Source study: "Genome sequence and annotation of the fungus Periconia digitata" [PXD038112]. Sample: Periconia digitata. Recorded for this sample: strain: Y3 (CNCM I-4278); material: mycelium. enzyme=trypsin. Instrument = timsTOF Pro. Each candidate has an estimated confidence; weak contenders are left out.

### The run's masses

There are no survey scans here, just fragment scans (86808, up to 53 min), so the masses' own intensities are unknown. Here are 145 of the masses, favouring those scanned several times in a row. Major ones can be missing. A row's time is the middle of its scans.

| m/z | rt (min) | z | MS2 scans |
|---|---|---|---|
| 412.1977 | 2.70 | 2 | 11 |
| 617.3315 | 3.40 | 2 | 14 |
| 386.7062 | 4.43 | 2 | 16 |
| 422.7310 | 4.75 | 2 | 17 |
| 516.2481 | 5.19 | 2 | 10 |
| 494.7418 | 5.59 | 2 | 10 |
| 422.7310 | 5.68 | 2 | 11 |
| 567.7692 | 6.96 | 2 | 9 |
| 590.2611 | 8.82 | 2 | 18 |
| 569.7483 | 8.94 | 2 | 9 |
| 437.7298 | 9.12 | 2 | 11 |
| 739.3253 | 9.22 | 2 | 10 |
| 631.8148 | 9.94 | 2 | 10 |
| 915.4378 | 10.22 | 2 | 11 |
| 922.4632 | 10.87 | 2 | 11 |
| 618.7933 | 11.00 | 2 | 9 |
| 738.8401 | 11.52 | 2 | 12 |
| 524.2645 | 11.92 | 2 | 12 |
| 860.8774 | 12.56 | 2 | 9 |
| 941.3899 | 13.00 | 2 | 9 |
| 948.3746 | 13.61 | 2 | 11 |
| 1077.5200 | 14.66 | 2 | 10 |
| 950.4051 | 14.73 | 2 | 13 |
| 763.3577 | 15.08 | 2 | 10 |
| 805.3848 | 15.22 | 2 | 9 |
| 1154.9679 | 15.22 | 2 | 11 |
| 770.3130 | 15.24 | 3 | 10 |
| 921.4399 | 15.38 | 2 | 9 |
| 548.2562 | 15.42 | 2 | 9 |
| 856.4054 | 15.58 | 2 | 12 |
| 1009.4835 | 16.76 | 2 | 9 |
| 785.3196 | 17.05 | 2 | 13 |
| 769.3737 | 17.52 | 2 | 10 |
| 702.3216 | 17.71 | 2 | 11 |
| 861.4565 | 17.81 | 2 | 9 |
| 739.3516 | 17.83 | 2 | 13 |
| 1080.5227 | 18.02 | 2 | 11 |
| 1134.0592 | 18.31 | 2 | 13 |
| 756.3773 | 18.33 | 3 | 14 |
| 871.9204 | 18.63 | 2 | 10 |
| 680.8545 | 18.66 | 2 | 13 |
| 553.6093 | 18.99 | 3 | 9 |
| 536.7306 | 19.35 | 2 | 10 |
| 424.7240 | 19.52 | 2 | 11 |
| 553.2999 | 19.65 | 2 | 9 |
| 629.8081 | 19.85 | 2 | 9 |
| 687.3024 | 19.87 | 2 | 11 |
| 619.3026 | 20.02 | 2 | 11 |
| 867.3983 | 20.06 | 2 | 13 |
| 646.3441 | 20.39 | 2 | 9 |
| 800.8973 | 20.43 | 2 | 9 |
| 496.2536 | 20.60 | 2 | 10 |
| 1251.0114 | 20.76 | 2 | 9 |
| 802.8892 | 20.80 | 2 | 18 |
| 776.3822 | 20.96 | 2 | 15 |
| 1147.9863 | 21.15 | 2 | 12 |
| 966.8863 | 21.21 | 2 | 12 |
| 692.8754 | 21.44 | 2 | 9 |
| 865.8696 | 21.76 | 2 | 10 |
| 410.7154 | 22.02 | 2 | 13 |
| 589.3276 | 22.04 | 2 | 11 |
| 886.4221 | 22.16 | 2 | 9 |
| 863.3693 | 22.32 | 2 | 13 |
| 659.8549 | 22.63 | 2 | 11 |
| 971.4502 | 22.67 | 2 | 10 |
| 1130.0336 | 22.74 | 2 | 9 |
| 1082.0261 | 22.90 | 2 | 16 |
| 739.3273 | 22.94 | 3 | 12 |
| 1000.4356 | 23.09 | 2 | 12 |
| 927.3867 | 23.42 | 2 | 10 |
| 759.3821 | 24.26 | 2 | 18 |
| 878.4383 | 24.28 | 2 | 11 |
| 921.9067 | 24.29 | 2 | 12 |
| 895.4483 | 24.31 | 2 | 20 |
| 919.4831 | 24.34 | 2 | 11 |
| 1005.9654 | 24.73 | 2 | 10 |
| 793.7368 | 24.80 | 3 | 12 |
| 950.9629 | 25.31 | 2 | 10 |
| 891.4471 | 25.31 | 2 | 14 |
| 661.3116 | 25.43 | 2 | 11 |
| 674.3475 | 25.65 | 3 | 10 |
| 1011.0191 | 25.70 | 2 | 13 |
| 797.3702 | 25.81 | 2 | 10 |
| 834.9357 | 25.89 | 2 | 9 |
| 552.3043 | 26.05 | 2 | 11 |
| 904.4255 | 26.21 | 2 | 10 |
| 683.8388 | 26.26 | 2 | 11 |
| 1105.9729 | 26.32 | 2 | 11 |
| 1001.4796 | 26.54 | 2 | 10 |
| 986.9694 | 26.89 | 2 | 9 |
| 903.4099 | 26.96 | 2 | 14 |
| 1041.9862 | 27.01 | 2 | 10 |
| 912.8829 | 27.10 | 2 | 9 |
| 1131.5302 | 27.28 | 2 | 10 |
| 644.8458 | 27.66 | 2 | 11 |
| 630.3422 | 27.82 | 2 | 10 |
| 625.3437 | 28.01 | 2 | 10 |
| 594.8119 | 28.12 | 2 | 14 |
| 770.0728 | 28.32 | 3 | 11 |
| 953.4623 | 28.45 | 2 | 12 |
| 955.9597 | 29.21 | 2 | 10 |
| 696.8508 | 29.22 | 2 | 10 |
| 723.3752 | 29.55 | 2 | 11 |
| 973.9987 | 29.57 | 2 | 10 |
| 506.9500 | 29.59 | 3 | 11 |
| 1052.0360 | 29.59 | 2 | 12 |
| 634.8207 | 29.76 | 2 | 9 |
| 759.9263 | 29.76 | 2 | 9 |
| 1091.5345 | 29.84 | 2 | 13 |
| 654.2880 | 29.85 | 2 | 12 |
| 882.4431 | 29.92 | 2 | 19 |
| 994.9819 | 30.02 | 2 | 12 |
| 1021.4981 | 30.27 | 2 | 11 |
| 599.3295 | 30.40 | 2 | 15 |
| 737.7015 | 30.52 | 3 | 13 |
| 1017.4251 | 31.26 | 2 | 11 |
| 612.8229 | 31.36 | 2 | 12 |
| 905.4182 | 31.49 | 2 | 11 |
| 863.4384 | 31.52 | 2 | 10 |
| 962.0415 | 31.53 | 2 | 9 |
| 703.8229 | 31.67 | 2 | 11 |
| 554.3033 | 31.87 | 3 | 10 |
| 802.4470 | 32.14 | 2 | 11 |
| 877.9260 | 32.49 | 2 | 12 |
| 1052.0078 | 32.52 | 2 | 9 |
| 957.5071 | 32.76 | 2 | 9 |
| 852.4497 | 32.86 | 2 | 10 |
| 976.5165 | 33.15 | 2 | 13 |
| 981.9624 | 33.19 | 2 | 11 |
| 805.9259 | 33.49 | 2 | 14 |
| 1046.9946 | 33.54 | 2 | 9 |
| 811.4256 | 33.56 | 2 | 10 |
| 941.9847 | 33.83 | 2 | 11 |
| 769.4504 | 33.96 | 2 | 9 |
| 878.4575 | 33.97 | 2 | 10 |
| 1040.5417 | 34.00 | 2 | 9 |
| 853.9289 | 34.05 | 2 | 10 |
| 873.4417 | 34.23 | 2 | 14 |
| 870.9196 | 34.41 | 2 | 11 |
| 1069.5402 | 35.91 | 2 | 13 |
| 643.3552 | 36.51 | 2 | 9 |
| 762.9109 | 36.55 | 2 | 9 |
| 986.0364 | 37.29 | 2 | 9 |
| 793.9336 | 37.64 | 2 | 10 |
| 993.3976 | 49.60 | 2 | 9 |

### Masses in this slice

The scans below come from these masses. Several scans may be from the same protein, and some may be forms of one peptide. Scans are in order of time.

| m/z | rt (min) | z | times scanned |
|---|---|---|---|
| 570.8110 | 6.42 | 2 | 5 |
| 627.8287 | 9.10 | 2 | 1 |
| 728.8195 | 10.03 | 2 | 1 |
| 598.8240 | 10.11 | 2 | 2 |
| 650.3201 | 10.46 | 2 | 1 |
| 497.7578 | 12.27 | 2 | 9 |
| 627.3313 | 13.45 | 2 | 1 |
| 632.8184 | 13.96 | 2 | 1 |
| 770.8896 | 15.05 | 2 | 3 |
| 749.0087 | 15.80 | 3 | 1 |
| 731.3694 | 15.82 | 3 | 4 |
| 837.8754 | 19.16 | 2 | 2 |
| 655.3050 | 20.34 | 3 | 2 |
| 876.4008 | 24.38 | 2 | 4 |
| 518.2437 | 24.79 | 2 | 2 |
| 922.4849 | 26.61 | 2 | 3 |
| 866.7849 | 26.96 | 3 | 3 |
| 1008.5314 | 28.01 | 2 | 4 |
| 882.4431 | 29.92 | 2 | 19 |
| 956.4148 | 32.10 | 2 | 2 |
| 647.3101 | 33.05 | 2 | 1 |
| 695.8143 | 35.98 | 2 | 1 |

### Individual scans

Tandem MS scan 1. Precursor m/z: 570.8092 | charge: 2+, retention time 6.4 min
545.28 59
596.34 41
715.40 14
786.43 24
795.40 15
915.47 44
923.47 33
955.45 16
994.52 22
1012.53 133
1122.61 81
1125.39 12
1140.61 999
Peak assignments: y5 at 545.28; y7 at 715.40; y8 at 786.43; y9 at 915.47; y10 at 1012.53; b6 at 596.34; b9 at 923.47; b10 at 994.52; precursor at 1140.61
Putative IDs:
#1 KPEAAVPTEAK (almost certain)

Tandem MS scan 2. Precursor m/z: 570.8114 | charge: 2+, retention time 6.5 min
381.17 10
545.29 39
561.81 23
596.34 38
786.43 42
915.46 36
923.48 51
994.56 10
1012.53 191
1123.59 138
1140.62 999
The same precursor as scan 1 and at about the same time. Recurring here: that scan's b6, b9, y5, y8, y9 and y10.
Peak assignments: y5 at 545.29; y8 at 786.43; y9 at 915.46; y10 at 1012.53; b6 at 596.34; b9 at 923.48; precursor-H2O^2 at 561.81; precursor at 1140.62
Putative IDs:
#1 KPEAAVPTEAK (almost certain)

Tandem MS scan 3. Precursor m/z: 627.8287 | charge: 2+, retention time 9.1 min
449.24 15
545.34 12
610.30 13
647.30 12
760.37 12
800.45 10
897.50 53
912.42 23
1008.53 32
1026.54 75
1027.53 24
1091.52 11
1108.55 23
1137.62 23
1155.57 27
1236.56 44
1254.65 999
Peak assignments: y7 at 800.45; y8 at 897.50; y9 at 1026.54; y10 at 1155.57; b8 at 912.42; b10 at 1108.55; y9-H2O at 1008.53; b10-NH3 at 1091.52; precursor at 1254.65
Putative IDs:
#1 VEEPAKEEPVK (almost certain)

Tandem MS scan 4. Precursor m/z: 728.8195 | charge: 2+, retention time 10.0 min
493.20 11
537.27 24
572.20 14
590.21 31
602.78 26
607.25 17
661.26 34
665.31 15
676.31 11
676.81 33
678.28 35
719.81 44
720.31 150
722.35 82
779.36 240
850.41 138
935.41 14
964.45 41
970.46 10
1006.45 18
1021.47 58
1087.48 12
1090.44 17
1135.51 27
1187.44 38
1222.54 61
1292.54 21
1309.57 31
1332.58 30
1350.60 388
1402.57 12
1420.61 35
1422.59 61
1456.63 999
Peak assignments: y5 at 537.27; y8 at 722.35; y9 at 779.36; y10 at 850.41; y11 at 964.45; y12 at 1021.47; y13 at 1135.51; y14 at 1222.54; y15 at 1309.57; b5 at 493.20; b7 at 678.28; b7-NH3 at 661.26; b13-H2O at 1090.44; precursor-NH3^2 at 720.31; precursor at 1456.63
Putative IDs:
#1 FSSNGNAGGGASTAMK (almost certain)

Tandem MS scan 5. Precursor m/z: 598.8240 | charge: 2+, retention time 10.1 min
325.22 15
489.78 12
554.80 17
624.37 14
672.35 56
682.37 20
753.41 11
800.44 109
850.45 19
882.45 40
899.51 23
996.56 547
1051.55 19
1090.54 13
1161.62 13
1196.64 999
Peak assignments: y6 at 672.35; y7 at 800.44; y8 at 899.51; y9 at 996.56; b6 at 624.37; b7 at 753.41; b8 at 882.45; y9-H2O^2 at 489.78; precursor at 1196.64; int PVK at 325.22; int PVKVEE at 682.37
Putative IDs:
#1 AEPVKVEEPAK (almost certain)

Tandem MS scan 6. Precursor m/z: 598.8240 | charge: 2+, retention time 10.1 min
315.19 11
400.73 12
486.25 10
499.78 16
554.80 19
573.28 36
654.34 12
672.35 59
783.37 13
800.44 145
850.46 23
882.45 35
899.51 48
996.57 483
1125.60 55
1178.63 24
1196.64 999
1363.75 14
The same precursor as scan 5 and at about the same time. The peaks in common include scan 5's b8, y6, y7, y8 and y9.
Peak assignments: y5 at 573.28; y6 at 672.35; y7 at 800.44; y7^2 at 400.73; y8 at 899.51; y9 at 996.57; y10 at 1125.60; b8 at 882.45; y6-H2O at 654.34; y10-NH3^2 at 554.80; precursor at 1196.64; int KVEE at 486.25
Putative IDs:
#1 AEPVKVEEPAK (almost certain)

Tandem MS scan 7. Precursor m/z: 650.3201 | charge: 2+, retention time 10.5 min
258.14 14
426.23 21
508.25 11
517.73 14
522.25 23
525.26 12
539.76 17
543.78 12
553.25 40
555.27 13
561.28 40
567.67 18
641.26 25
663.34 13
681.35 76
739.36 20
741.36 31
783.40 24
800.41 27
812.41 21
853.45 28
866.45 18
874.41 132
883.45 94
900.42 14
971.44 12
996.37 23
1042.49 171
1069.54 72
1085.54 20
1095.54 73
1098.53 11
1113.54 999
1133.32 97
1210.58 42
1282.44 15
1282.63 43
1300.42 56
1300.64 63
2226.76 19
Peak assignments: y3 at 258.14; y5 at 426.23; y6 at 555.27; y8 at 739.36; y11 at 1069.54; b5 at 561.28; b8 at 874.41; b9 at 971.44; b10 at 1042.49; b11 at 1113.54; b12 at 1210.58; b11-H2O at 1095.54; a11 at 1085.54
Putative IDs:
#1 TETTKPSEPAAPA (almost certain)

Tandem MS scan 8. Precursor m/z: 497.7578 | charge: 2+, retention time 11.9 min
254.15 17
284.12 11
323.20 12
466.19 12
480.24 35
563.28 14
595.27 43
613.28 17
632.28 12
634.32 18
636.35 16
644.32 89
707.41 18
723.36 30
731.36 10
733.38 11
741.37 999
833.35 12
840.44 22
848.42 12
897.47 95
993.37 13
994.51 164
Peak assignments: y6 at 644.32; y7 at 741.37; y8 at 840.44; y9 at 897.47; b3 at 254.15; b6 at 563.28; b7 at 634.32; b8 at 733.38; b9 at 848.42; y7-H2O at 723.36; precursor at 994.51; int PDA at 284.12; int PPDAV at 480.24; int PPDAVD at 595.27
Putative IDs:
#1 PGVPPDAVDK (almost certain)

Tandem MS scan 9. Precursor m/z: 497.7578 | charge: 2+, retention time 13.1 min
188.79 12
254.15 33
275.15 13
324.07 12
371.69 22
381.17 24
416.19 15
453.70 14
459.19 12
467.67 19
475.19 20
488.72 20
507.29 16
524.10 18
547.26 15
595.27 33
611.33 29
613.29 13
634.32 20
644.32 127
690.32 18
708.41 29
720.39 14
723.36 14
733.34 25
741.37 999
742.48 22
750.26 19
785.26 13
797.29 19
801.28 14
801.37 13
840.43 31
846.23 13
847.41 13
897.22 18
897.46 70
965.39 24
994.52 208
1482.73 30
The same precursor as scan 8. The peaks in common include that scan's b3, b7, y6, y7, y8 and y9.
Peak assignments: y5 at 547.26; y6 at 644.32; y7 at 741.37; y8 at 840.43; y9 at 897.46; b3 at 254.15; b7 at 634.32; y7-H2O at 723.36; precursor at 994.52; int PPDA at 381.17; int PPDAVD at 595.27
Putative IDs:
#1 PGVPPDAVDK (almost certain)

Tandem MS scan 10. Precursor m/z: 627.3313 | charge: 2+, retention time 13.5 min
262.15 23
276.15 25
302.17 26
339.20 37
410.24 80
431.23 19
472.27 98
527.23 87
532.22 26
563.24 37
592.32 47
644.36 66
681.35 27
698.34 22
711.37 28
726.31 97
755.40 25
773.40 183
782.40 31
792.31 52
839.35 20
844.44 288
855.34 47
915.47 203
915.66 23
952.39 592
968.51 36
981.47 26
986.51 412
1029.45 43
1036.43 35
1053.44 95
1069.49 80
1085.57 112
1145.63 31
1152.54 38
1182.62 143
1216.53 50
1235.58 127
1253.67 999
Peak assignments: y2 at 276.15; y4 at 472.27; y6 at 644.36; y7 at 773.40; y8 at 844.44; y9 at 915.47; y10 at 986.51; y11 at 1085.57; y12 at 1182.62; b4 at 339.20; b5 at 410.24; b8 at 681.35; b9 at 782.40; y7-H2O at 755.40; y10-H2O at 968.51; b7-H2O at 592.32; precursor at 1253.67
Putative IDs:
#1 APVAAAEATPVEK (almost certain)

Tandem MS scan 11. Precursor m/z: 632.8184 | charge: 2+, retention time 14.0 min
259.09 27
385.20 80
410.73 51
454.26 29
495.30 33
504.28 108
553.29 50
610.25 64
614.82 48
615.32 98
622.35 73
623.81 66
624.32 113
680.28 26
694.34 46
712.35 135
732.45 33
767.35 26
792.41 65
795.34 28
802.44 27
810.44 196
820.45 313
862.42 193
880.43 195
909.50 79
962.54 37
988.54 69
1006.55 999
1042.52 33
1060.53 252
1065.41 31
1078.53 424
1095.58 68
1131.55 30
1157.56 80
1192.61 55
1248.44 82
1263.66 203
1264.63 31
Peak assignments: y4 at 385.20; y6 at 553.29; y8 at 810.44; y9 at 909.50; y10 at 1006.55; b2 at 259.09; b6 at 712.35; b8 at 880.43; b10 at 1078.53; y8-H2O at 792.41; y10-H2O at 988.54; b6-H2O at 694.34; b8-H2O at 862.42; b10-H2O at 1060.53; b11-H2O at 1157.56; precursor-H2O^2 at 623.81; precursor-NH3^2 at 624.32; precursor at 1264.63; int EPVK at 454.26; int PVKEPA at 622.35
Putative IDs:
#1 EEPVKEPAPTPA (almost certain)

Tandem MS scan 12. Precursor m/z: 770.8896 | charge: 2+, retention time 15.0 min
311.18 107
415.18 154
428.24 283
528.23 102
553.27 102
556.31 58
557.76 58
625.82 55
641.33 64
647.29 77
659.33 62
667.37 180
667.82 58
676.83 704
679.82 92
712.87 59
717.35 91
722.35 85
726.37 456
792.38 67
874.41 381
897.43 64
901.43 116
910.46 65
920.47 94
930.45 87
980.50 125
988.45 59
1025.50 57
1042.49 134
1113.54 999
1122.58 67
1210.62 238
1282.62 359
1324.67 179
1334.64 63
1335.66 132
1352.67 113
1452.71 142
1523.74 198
Against scan 7, the neutral mass is about 241.14 Da heavier. The peaks in common include that scan's b8, b10 and b11. Moved by the same mass: scan 7's y5 to 667.37 (y8 here), y8 to 980.50 (y11 here).
Peak assignments: y5 at 428.24; y8 at 667.37; y11 at 980.50; b8 at 874.41; b10 at 1042.49; b11 at 1113.54; b13^2 at 641.33; b14 at 1352.67; b14^2 at 676.83; b15^2 at 726.37; b4-H2O at 415.18; b10-NH3 at 1025.50; b14-H2O at 1334.64; b14-NH3 at 1335.66; b14-H2O^2 at 667.82; b15-H2O^2 at 717.35; a14 at 1324.67
Putative IDs:
#1 TETTKPSEPAAPAAVA (highly likely)

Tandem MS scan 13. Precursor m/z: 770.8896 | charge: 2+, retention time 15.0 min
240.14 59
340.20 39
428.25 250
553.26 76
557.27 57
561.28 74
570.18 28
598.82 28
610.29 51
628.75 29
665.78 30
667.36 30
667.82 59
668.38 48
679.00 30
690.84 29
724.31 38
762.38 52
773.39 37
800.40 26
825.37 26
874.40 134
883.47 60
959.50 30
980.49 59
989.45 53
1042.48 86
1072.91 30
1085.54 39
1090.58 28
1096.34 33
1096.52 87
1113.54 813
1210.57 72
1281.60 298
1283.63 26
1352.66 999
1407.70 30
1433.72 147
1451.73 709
Same precursor as scan 12 and at about the same time. Shared peaks include that scan's b8, b11, b14, y5 and y11.
Peak assignments: y5 at 428.25; y11 at 980.49; b5 at 561.28; b8 at 874.40; b11 at 1113.54; b11^2 at 557.27; b14 at 1352.66; b15 at 1451.73; y12-H2O at 1090.58; b14-H2O^2 at 667.82; b15-H2O at 1433.72; a11 at 1085.54; int PSEPAA at 553.26
Putative IDs:
#1 TETTKPSEPAAPAAVA (highly likely)

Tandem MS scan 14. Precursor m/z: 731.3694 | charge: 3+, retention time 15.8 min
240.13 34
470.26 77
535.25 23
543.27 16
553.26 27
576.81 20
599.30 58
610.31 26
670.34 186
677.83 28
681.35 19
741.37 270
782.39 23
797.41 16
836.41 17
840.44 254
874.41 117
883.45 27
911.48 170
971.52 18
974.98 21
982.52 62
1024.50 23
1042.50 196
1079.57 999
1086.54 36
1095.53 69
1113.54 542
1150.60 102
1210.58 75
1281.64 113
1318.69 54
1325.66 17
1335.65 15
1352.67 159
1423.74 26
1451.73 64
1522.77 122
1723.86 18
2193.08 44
Relative to scan 12, this peptide measures about 651.32 Da heavier. Recurring here: scan 12's b8, b10, b11 and b14. Moved by the same mass: that scan's y5 to 1079.57 (y11 here), y8 to 1318.69 (y14 here).
Peak assignments: y4 at 470.26; y5 at 599.30; y6 at 670.34; y7 at 741.37; y8 at 840.44; y9 at 911.48; y10 at 982.52; y11 at 1079.57; y12 at 1150.60; y14 at 1318.69; b8 at 874.41; b10 at 1042.50; b11 at 1113.54; b12 at 1210.58; b13 at 1281.64; b14 at 1352.67; b15 at 1451.73; b16 at 1522.77; b17^2 at 797.41; b20^2 at 974.98; b5-H2O at 543.27; b10-H2O at 1024.50; b11-H2O at 1095.53; b14-NH3 at 1335.65; a15 at 1423.74; int PAA at 240.13; int PSEPAA at 553.26
Putative IDs:
#1 TETTKPSEPAAPAAVAAEPEPK (almost certain)

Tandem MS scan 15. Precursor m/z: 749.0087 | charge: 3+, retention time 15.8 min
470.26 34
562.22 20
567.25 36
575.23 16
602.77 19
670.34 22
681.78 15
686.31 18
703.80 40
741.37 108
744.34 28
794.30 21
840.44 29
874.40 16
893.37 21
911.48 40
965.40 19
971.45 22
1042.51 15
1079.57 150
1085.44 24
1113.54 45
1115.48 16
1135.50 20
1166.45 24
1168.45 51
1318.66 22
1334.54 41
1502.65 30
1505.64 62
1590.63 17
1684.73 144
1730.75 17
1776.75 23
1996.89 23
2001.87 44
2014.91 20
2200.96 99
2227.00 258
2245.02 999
Peak assignments: nothing assigned
Putative IDs: not identified

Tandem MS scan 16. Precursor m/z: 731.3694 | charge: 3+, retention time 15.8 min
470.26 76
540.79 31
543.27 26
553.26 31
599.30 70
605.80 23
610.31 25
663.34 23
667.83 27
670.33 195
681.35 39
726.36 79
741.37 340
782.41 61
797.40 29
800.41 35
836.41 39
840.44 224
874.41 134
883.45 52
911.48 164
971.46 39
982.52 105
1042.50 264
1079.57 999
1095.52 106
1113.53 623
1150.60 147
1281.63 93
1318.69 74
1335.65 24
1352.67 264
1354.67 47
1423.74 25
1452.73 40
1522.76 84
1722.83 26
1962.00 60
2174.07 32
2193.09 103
Same precursor as scan 14 and at about the same time. The peaks in common include that scan's y6, y7, y8, y9, y10, y11, y12 and y14.
Peak assignments: y4 at 470.26; y5 at 599.30; y6 at 670.33; y7 at 741.37; y8 at 840.44; y9 at 911.48; y10 at 982.52; y11 at 1079.57; y12 at 1150.60; y14 at 1318.69; y20 at 1962.00; b8 at 874.41; b9 at 971.46; b10 at 1042.50; b11 at 1113.53; b12^2 at 605.80; b13 at 1281.63; b14 at 1352.67; b15^2 at 726.36; b16 at 1522.76; b17^2 at 797.40; b18 at 1722.83; b5-H2O at 543.27; b11-H2O at 1095.52; b14-H2O^2 at 667.83; int PSEPAA at 553.26
Putative IDs:
#1 TETTKPSEPAAPAAVAAEPEPK (almost certain)

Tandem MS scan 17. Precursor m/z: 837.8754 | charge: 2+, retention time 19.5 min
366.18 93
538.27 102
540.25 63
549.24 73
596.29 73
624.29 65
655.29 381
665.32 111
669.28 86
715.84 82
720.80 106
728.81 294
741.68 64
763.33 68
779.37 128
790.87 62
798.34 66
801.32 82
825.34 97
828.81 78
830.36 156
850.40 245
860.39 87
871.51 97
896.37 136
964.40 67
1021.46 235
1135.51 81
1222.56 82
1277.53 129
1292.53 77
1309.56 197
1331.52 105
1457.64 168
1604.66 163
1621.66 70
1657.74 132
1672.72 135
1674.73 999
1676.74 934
Against scan 4, the neutral mass is about 218.11 Da heavier. The peaks in common include that scan's y9, y10, y12, y13, y14 and y15. Shifted by that mass: scan 4's b7 to 896.37 (b9 here).
Peak assignments: y7 at 665.32; y9 at 779.37; y10 at 850.40; y12 at 1021.46; y13 at 1135.51; y14 at 1222.56; y15 at 1309.56; y15^2 at 655.29; y16^2 at 728.81; b3 at 366.18; b5 at 540.25; b8 at 825.34; b9 at 896.37; y15-NH3 at 1292.53; precursor at 1674.73
Putative IDs:
#1 AFFSSNGNAGGGASTAMK (highly likely)

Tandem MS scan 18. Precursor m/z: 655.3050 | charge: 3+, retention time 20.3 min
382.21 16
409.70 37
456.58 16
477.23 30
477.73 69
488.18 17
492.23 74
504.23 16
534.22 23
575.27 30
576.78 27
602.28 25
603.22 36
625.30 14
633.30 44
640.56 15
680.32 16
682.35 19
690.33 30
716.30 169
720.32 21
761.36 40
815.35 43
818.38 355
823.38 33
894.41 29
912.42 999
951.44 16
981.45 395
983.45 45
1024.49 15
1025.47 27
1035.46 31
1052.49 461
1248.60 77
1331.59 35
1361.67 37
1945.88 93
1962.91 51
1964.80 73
Peak assignments: nothing assigned
Putative IDs: unidentified

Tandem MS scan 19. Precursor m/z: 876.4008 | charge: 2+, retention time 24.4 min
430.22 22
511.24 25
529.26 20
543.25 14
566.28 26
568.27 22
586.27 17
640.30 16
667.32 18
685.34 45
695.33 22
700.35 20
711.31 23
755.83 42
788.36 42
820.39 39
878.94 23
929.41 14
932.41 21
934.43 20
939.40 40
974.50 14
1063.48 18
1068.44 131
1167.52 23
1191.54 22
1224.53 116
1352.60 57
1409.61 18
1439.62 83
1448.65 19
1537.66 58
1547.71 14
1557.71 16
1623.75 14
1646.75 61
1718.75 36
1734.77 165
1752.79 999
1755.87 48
Peak assignments: nothing assigned
Putative IDs: unknown
Some peaks fit a peptide that may have been co-isolated: ELASQGVEDEEYDIR (2+), giving b5 at 529.26; y5 at 695.33; b9 at 929.41; y7 at 939.40; y8 at 1068.44; y9 at 1167.52; y10 at 1224.53; y11 at 1352.60; y14 at 1623.75

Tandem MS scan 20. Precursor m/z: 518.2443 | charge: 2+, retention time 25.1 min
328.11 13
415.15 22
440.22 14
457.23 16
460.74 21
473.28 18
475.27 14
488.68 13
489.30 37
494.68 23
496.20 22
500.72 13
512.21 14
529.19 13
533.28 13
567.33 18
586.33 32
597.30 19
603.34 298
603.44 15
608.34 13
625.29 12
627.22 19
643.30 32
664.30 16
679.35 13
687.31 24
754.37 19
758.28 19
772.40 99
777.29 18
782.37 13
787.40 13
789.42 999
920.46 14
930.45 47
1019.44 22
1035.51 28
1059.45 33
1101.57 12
Peak assignments: y4 at 489.30; y5 at 603.34; y6 at 789.42; y7 at 920.46; y7^2 at 460.74; y6-NH3 at 772.40; b3-H2O at 415.15; b4-H2O at 529.19; b6-H2O at 758.28; int NQTL at 457.23
Putative IDs:
#1 DMWNQTLK (almost certain)

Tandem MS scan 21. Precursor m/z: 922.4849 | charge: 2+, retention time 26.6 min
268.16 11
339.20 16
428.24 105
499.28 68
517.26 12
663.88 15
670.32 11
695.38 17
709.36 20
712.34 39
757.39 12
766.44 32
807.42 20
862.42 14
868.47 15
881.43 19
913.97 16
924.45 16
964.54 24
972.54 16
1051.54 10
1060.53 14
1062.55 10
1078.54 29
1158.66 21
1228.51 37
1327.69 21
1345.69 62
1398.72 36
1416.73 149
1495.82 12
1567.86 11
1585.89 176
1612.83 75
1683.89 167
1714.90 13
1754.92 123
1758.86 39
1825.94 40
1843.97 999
Relative to scan 11, this peptide measures about 579.33 Da heavier. Recurring here: scan 11's b6 and b10. Shifted by that mass: scan 11's y4 to 964.54 (y11 here), y10 to 1585.89 (y17 here).
Peak assignments: y5 at 428.24; y6 at 499.28; y9 at 766.44; y11 at 964.54; y15^2 at 695.38; y17 at 1585.89; y18 at 1714.90; b6 at 712.34; b10 at 1078.54; b13 at 1345.69; b14 at 1416.73; b15^2 at 757.39; b16 at 1612.83; b17 at 1683.89; b18 at 1754.92; y17-H2O at 1567.86; b8-H2O at 862.42; b10-H2O at 1060.53; b13-H2O at 1327.69; b14-H2O at 1398.72; precursor-NH3^2 at 913.97; precursor at 1843.97; int PAV at 268.16; int PAVA at 339.20
Putative IDs:
#1 EEPVKEPAPTPAVAPVAAA (almost certain)

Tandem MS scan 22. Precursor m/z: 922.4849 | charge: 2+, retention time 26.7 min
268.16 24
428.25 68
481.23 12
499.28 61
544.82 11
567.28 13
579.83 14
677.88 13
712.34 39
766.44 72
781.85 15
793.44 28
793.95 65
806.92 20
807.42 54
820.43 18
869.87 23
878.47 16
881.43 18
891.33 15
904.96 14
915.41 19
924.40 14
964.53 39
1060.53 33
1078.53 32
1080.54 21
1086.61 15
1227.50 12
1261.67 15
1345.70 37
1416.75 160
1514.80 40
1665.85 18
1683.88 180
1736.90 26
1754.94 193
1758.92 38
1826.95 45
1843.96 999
Same precursor as scan 21 and at about the same time. Recurring here: that scan's b13, b14, b17, b18, y5, y6, y9 and y11.
Peak assignments: y5 at 428.25; y6 at 499.28; y9 at 766.44; y11 at 964.53; y14 at 1261.67; y17^2 at 793.44; b6 at 712.34; b10 at 1078.53; b13 at 1345.70; b14 at 1416.75; b16^2 at 806.92; b17 at 1683.88; b18 at 1754.94; b10-H2O at 1060.53; b17-H2O at 1665.85; b18-H2O at 1736.90; precursor at 1843.96; int PAV at 268.16
Putative IDs:
#1 EEPVKEPAPTPAVAPVAAA (almost certain)

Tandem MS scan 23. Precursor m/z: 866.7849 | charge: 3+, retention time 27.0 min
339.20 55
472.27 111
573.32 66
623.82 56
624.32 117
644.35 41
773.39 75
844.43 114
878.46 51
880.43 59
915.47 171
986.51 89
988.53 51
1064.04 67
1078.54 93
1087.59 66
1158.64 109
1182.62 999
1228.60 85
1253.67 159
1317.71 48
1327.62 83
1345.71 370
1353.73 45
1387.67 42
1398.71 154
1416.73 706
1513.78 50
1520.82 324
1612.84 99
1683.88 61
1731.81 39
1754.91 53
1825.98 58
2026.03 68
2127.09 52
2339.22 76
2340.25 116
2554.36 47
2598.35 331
Against scan 21, the neutral mass is about 754.38 Da heavier. Shared peaks include scan 21's b10, b13, b14, b16, b17 and b18. Shifted by that mass: that scan's y5 to 1182.62 (y12 here), y6 to 1253.67 (y13 here), y9 to 1520.82 (y16 here), y17 to 2340.25 (y24 here).
Peak assignments: y4 at 472.27; y5 at 573.32; y6 at 644.35; y7 at 773.39; y8 at 844.43; y9 at 915.47; y10 at 986.51; y12 at 1182.62; y13 at 1253.67; y16 at 1520.82; y24 at 2340.25; b8 at 880.43; b10 at 1078.54; b12^2 at 623.82; b13 at 1345.71; b14 at 1416.73; b15 at 1513.78; b16 at 1612.84; b17 at 1683.88; b18 at 1754.91; b19 at 1825.98; b21 at 2026.03; b22 at 2127.09; b22^2 at 1064.04; b12-H2O at 1228.60; b14-H2O at 1398.71; precursor at 2598.35; int PAVA at 339.20
Putative IDs:
#1 EEPVKEPAPTPAVAPVAAAEATPVEK (almost certain)

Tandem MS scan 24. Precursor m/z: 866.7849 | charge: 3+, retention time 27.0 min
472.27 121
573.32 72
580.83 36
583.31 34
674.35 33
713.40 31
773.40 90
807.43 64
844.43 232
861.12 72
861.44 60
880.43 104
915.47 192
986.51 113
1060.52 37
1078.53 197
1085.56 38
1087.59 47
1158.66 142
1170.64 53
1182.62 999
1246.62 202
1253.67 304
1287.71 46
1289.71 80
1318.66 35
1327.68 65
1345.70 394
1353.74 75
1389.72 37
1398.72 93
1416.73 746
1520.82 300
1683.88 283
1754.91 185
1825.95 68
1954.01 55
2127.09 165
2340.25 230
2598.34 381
The same precursor as scan 23 and at about the same time. Shared peaks include that scan's y7, y8, y9, y10, y12, y13, y16 and y24.
Peak assignments: y4 at 472.27; y5 at 573.32; y7 at 773.40; y8 at 844.43; y9 at 915.47; y10 at 986.51; y11 at 1085.56; y12 at 1182.62; y13 at 1253.67; y16 at 1520.82; y24 at 2340.25; y24^2 at 1170.64; b5 at 583.31; b8 at 880.43; b10 at 1078.53; b12 at 1246.62; b13 at 1345.70; b14 at 1416.73; b17 at 1683.88; b18 at 1754.91; b19 at 1825.95; b22 at 2127.09; b10-H2O at 1060.52; b13-H2O at 1327.68; b14-H2O at 1398.72; precursor-NH3^3 at 861.12; precursor at 2598.34
Putative IDs:
#1 EEPVKEPAPTPAVAPVAAAEATPVEK (almost certain)

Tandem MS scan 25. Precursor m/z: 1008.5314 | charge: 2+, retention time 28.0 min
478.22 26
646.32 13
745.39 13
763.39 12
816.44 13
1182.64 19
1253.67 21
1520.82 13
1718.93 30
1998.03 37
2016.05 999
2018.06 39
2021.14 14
Against scan 23, the neutral mass is about 582.28 Da lighter. The peaks in common include scan 23's y12, y13 and y16.
Peak assignments: y12 at 1182.64; y13 at 1253.67; y16 at 1520.82; y18 at 1718.93; b8 at 763.39; b5-H2O at 478.22; b7-H2O at 646.32; b8-H2O at 745.39; b9-H2O at 816.44; precursor at 2016.05
Putative IDs:
#1 EPAPTPAVAPVAAAEATPVEK (about even)

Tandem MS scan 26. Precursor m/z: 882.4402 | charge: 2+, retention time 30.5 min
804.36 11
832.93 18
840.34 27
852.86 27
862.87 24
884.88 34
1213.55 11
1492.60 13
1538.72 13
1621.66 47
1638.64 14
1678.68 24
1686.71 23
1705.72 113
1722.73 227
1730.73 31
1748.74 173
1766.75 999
Peak assignments: nothing assigned
Putative IDs: unknown

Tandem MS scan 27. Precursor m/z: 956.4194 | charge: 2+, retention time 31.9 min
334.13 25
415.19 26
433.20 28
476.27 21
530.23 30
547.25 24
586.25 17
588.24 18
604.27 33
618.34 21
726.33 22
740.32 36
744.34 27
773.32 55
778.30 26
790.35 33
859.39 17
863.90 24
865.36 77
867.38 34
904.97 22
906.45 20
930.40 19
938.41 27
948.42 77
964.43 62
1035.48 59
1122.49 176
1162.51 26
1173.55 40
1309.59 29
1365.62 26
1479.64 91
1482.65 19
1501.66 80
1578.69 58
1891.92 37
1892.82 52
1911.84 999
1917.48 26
Peak assignments: y4 at 476.27; y7 at 865.36; y8 at 964.43; y9 at 1035.48; y10 at 1122.49; y12 at 1365.62; y13 at 1479.64; y13^2 at 740.32; y14 at 1578.69; b3 at 334.13; b4 at 433.20; b5 at 547.25; b6 at 604.27; b7 at 790.35; b9 at 948.42; b4-H2O at 415.19; b5-NH3 at 530.23; b6-H2O at 586.25; b7-NH3 at 773.32; b8-H2O at 859.39; b9-H2O at 930.40; precursor at 1911.84
Putative IDs:
#1 EGFVNGWSAVNC[Carbamidomethyl]DTLDK (almost certain)

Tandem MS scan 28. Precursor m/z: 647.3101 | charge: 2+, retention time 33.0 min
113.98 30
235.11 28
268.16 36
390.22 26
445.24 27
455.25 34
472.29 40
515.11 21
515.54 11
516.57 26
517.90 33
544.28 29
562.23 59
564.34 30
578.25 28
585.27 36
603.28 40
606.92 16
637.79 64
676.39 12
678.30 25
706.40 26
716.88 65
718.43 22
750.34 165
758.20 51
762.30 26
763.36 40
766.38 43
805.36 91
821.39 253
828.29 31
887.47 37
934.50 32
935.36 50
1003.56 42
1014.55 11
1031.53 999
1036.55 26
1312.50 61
Peak assignments: y5 at 603.28; y6 at 750.34; y7 at 821.39; y9 at 1031.53; b5 at 544.28; y5-H2O at 585.27; a2 at 235.11
Putative IDs:
#1 DFPLAFDNAQR (highly likely)

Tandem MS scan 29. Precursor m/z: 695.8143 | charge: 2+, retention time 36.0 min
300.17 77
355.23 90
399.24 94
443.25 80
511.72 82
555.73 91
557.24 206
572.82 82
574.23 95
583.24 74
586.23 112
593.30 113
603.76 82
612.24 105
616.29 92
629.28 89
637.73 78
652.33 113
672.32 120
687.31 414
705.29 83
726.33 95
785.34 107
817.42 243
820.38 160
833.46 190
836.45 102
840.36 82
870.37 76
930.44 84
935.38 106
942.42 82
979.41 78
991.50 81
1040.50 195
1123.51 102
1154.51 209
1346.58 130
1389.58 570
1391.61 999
Peak assignments: y8 at 817.42; b5 at 574.23; b8 at 870.37; b10 at 1040.50; b11 at 1154.51; precursor-NH3^2 at 687.31
Putative IDs:
#1 SANWDPQAAVNAF (about even)

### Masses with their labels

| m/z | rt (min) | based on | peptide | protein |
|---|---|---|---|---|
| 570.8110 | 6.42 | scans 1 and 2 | KPEAAVPTEAK | Uncharacterized protein (A0A9W4UCM8) |
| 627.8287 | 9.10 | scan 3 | VEEPAKEEPVK | Uncharacterized protein (A0A9W4UCM8) |
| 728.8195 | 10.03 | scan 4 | FSSNGNAGGGASTAMK | Defective in cullin neddylation protein (A0A9W4XUL1) |
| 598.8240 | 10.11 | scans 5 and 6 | AEPVKVEEPAK | Uncharacterized protein (A0A9W4UCM8) |
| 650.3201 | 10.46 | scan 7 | TETTKPSEPAAPA | Uncharacterized protein (A0A9W4UCM8) |
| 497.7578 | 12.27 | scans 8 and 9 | PGVPPDAVDK | Uncharacterized protein (A0A9W4UCM8) |
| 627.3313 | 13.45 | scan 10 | APVAAAEATPVEK | Uncharacterized protein (A0A9W4UCM8) |
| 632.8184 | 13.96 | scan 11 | EEPVKEPAPTPA | Uncharacterized protein (A0A9W4UCM8) |
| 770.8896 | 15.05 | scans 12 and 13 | TETTKPSEPAAPAAVA | Uncharacterized protein (A0A9W4UCM8) |
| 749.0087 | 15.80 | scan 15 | unknown | - |
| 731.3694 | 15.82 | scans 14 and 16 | TETTKPSEPAAPAAVAAEPEPK | Uncharacterized protein (A0A9W4UCM8) |
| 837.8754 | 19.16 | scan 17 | AFFSSNGNAGGGASTAMK | Defective in cullin neddylation protein (A0A9W4XUL1) |
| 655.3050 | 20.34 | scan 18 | unknown | - |
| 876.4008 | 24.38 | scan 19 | unknown | - |
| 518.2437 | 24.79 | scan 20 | DMWNQTLK | Defective in cullin neddylation protein (A0A9W4XUL1) |
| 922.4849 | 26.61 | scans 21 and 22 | EEPVKEPAPTPAVAPVAAA | Uncharacterized protein (A0A9W4UCM8) |
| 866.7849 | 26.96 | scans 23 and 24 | EEPVKEPAPTPAVAPVAAAEATPVEK | Uncharacterized protein (A0A9W4UCM8) |
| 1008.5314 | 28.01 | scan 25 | EPAPTPAVAPVAAAEATPVEK (uncertain) | Uncharacterized protein (A0A9W4UCM8), if the peptide is right |
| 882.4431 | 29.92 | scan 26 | unknown | - |
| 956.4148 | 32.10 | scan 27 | EGFVNGWSAVNC[Carbamidomethyl]DTLDK | Defective in cullin neddylation protein (A0A9W4XUL1) |
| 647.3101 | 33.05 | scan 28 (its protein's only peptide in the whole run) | DFPLAFDNAQR | Cytochrome P450 (A0A9W4XPE9) (rests on one peptide) |
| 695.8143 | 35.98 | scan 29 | SANWDPQAAVNAF (uncertain) | Defective in cullin neddylation protein (A0A9W4XUL1), if the peptide is right |

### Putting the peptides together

- Scans 1, 2, 3, 5, 6, 7, 8, 9, 10, 11, 12, 13, 14, 16, 21, 22, 23 and 24: 11 peptides of Uncharacterized protein (PDIGIT_LOCUS5496, A0A9W4UCM8). These scans cover residues 2-11, 67-99 and 178-214 of its 215 residues. Scan 25 may belong here too.
- Scans 4, 17, 20 and 27: 4 peptides of Defective in cullin neddylation protein (PDIGIT_LOCUS14419, A0A9W4XUL1). These scans cover residues 219-236, 296-312 and 398-405 of its 453 residues. Scan 29 may belong here too.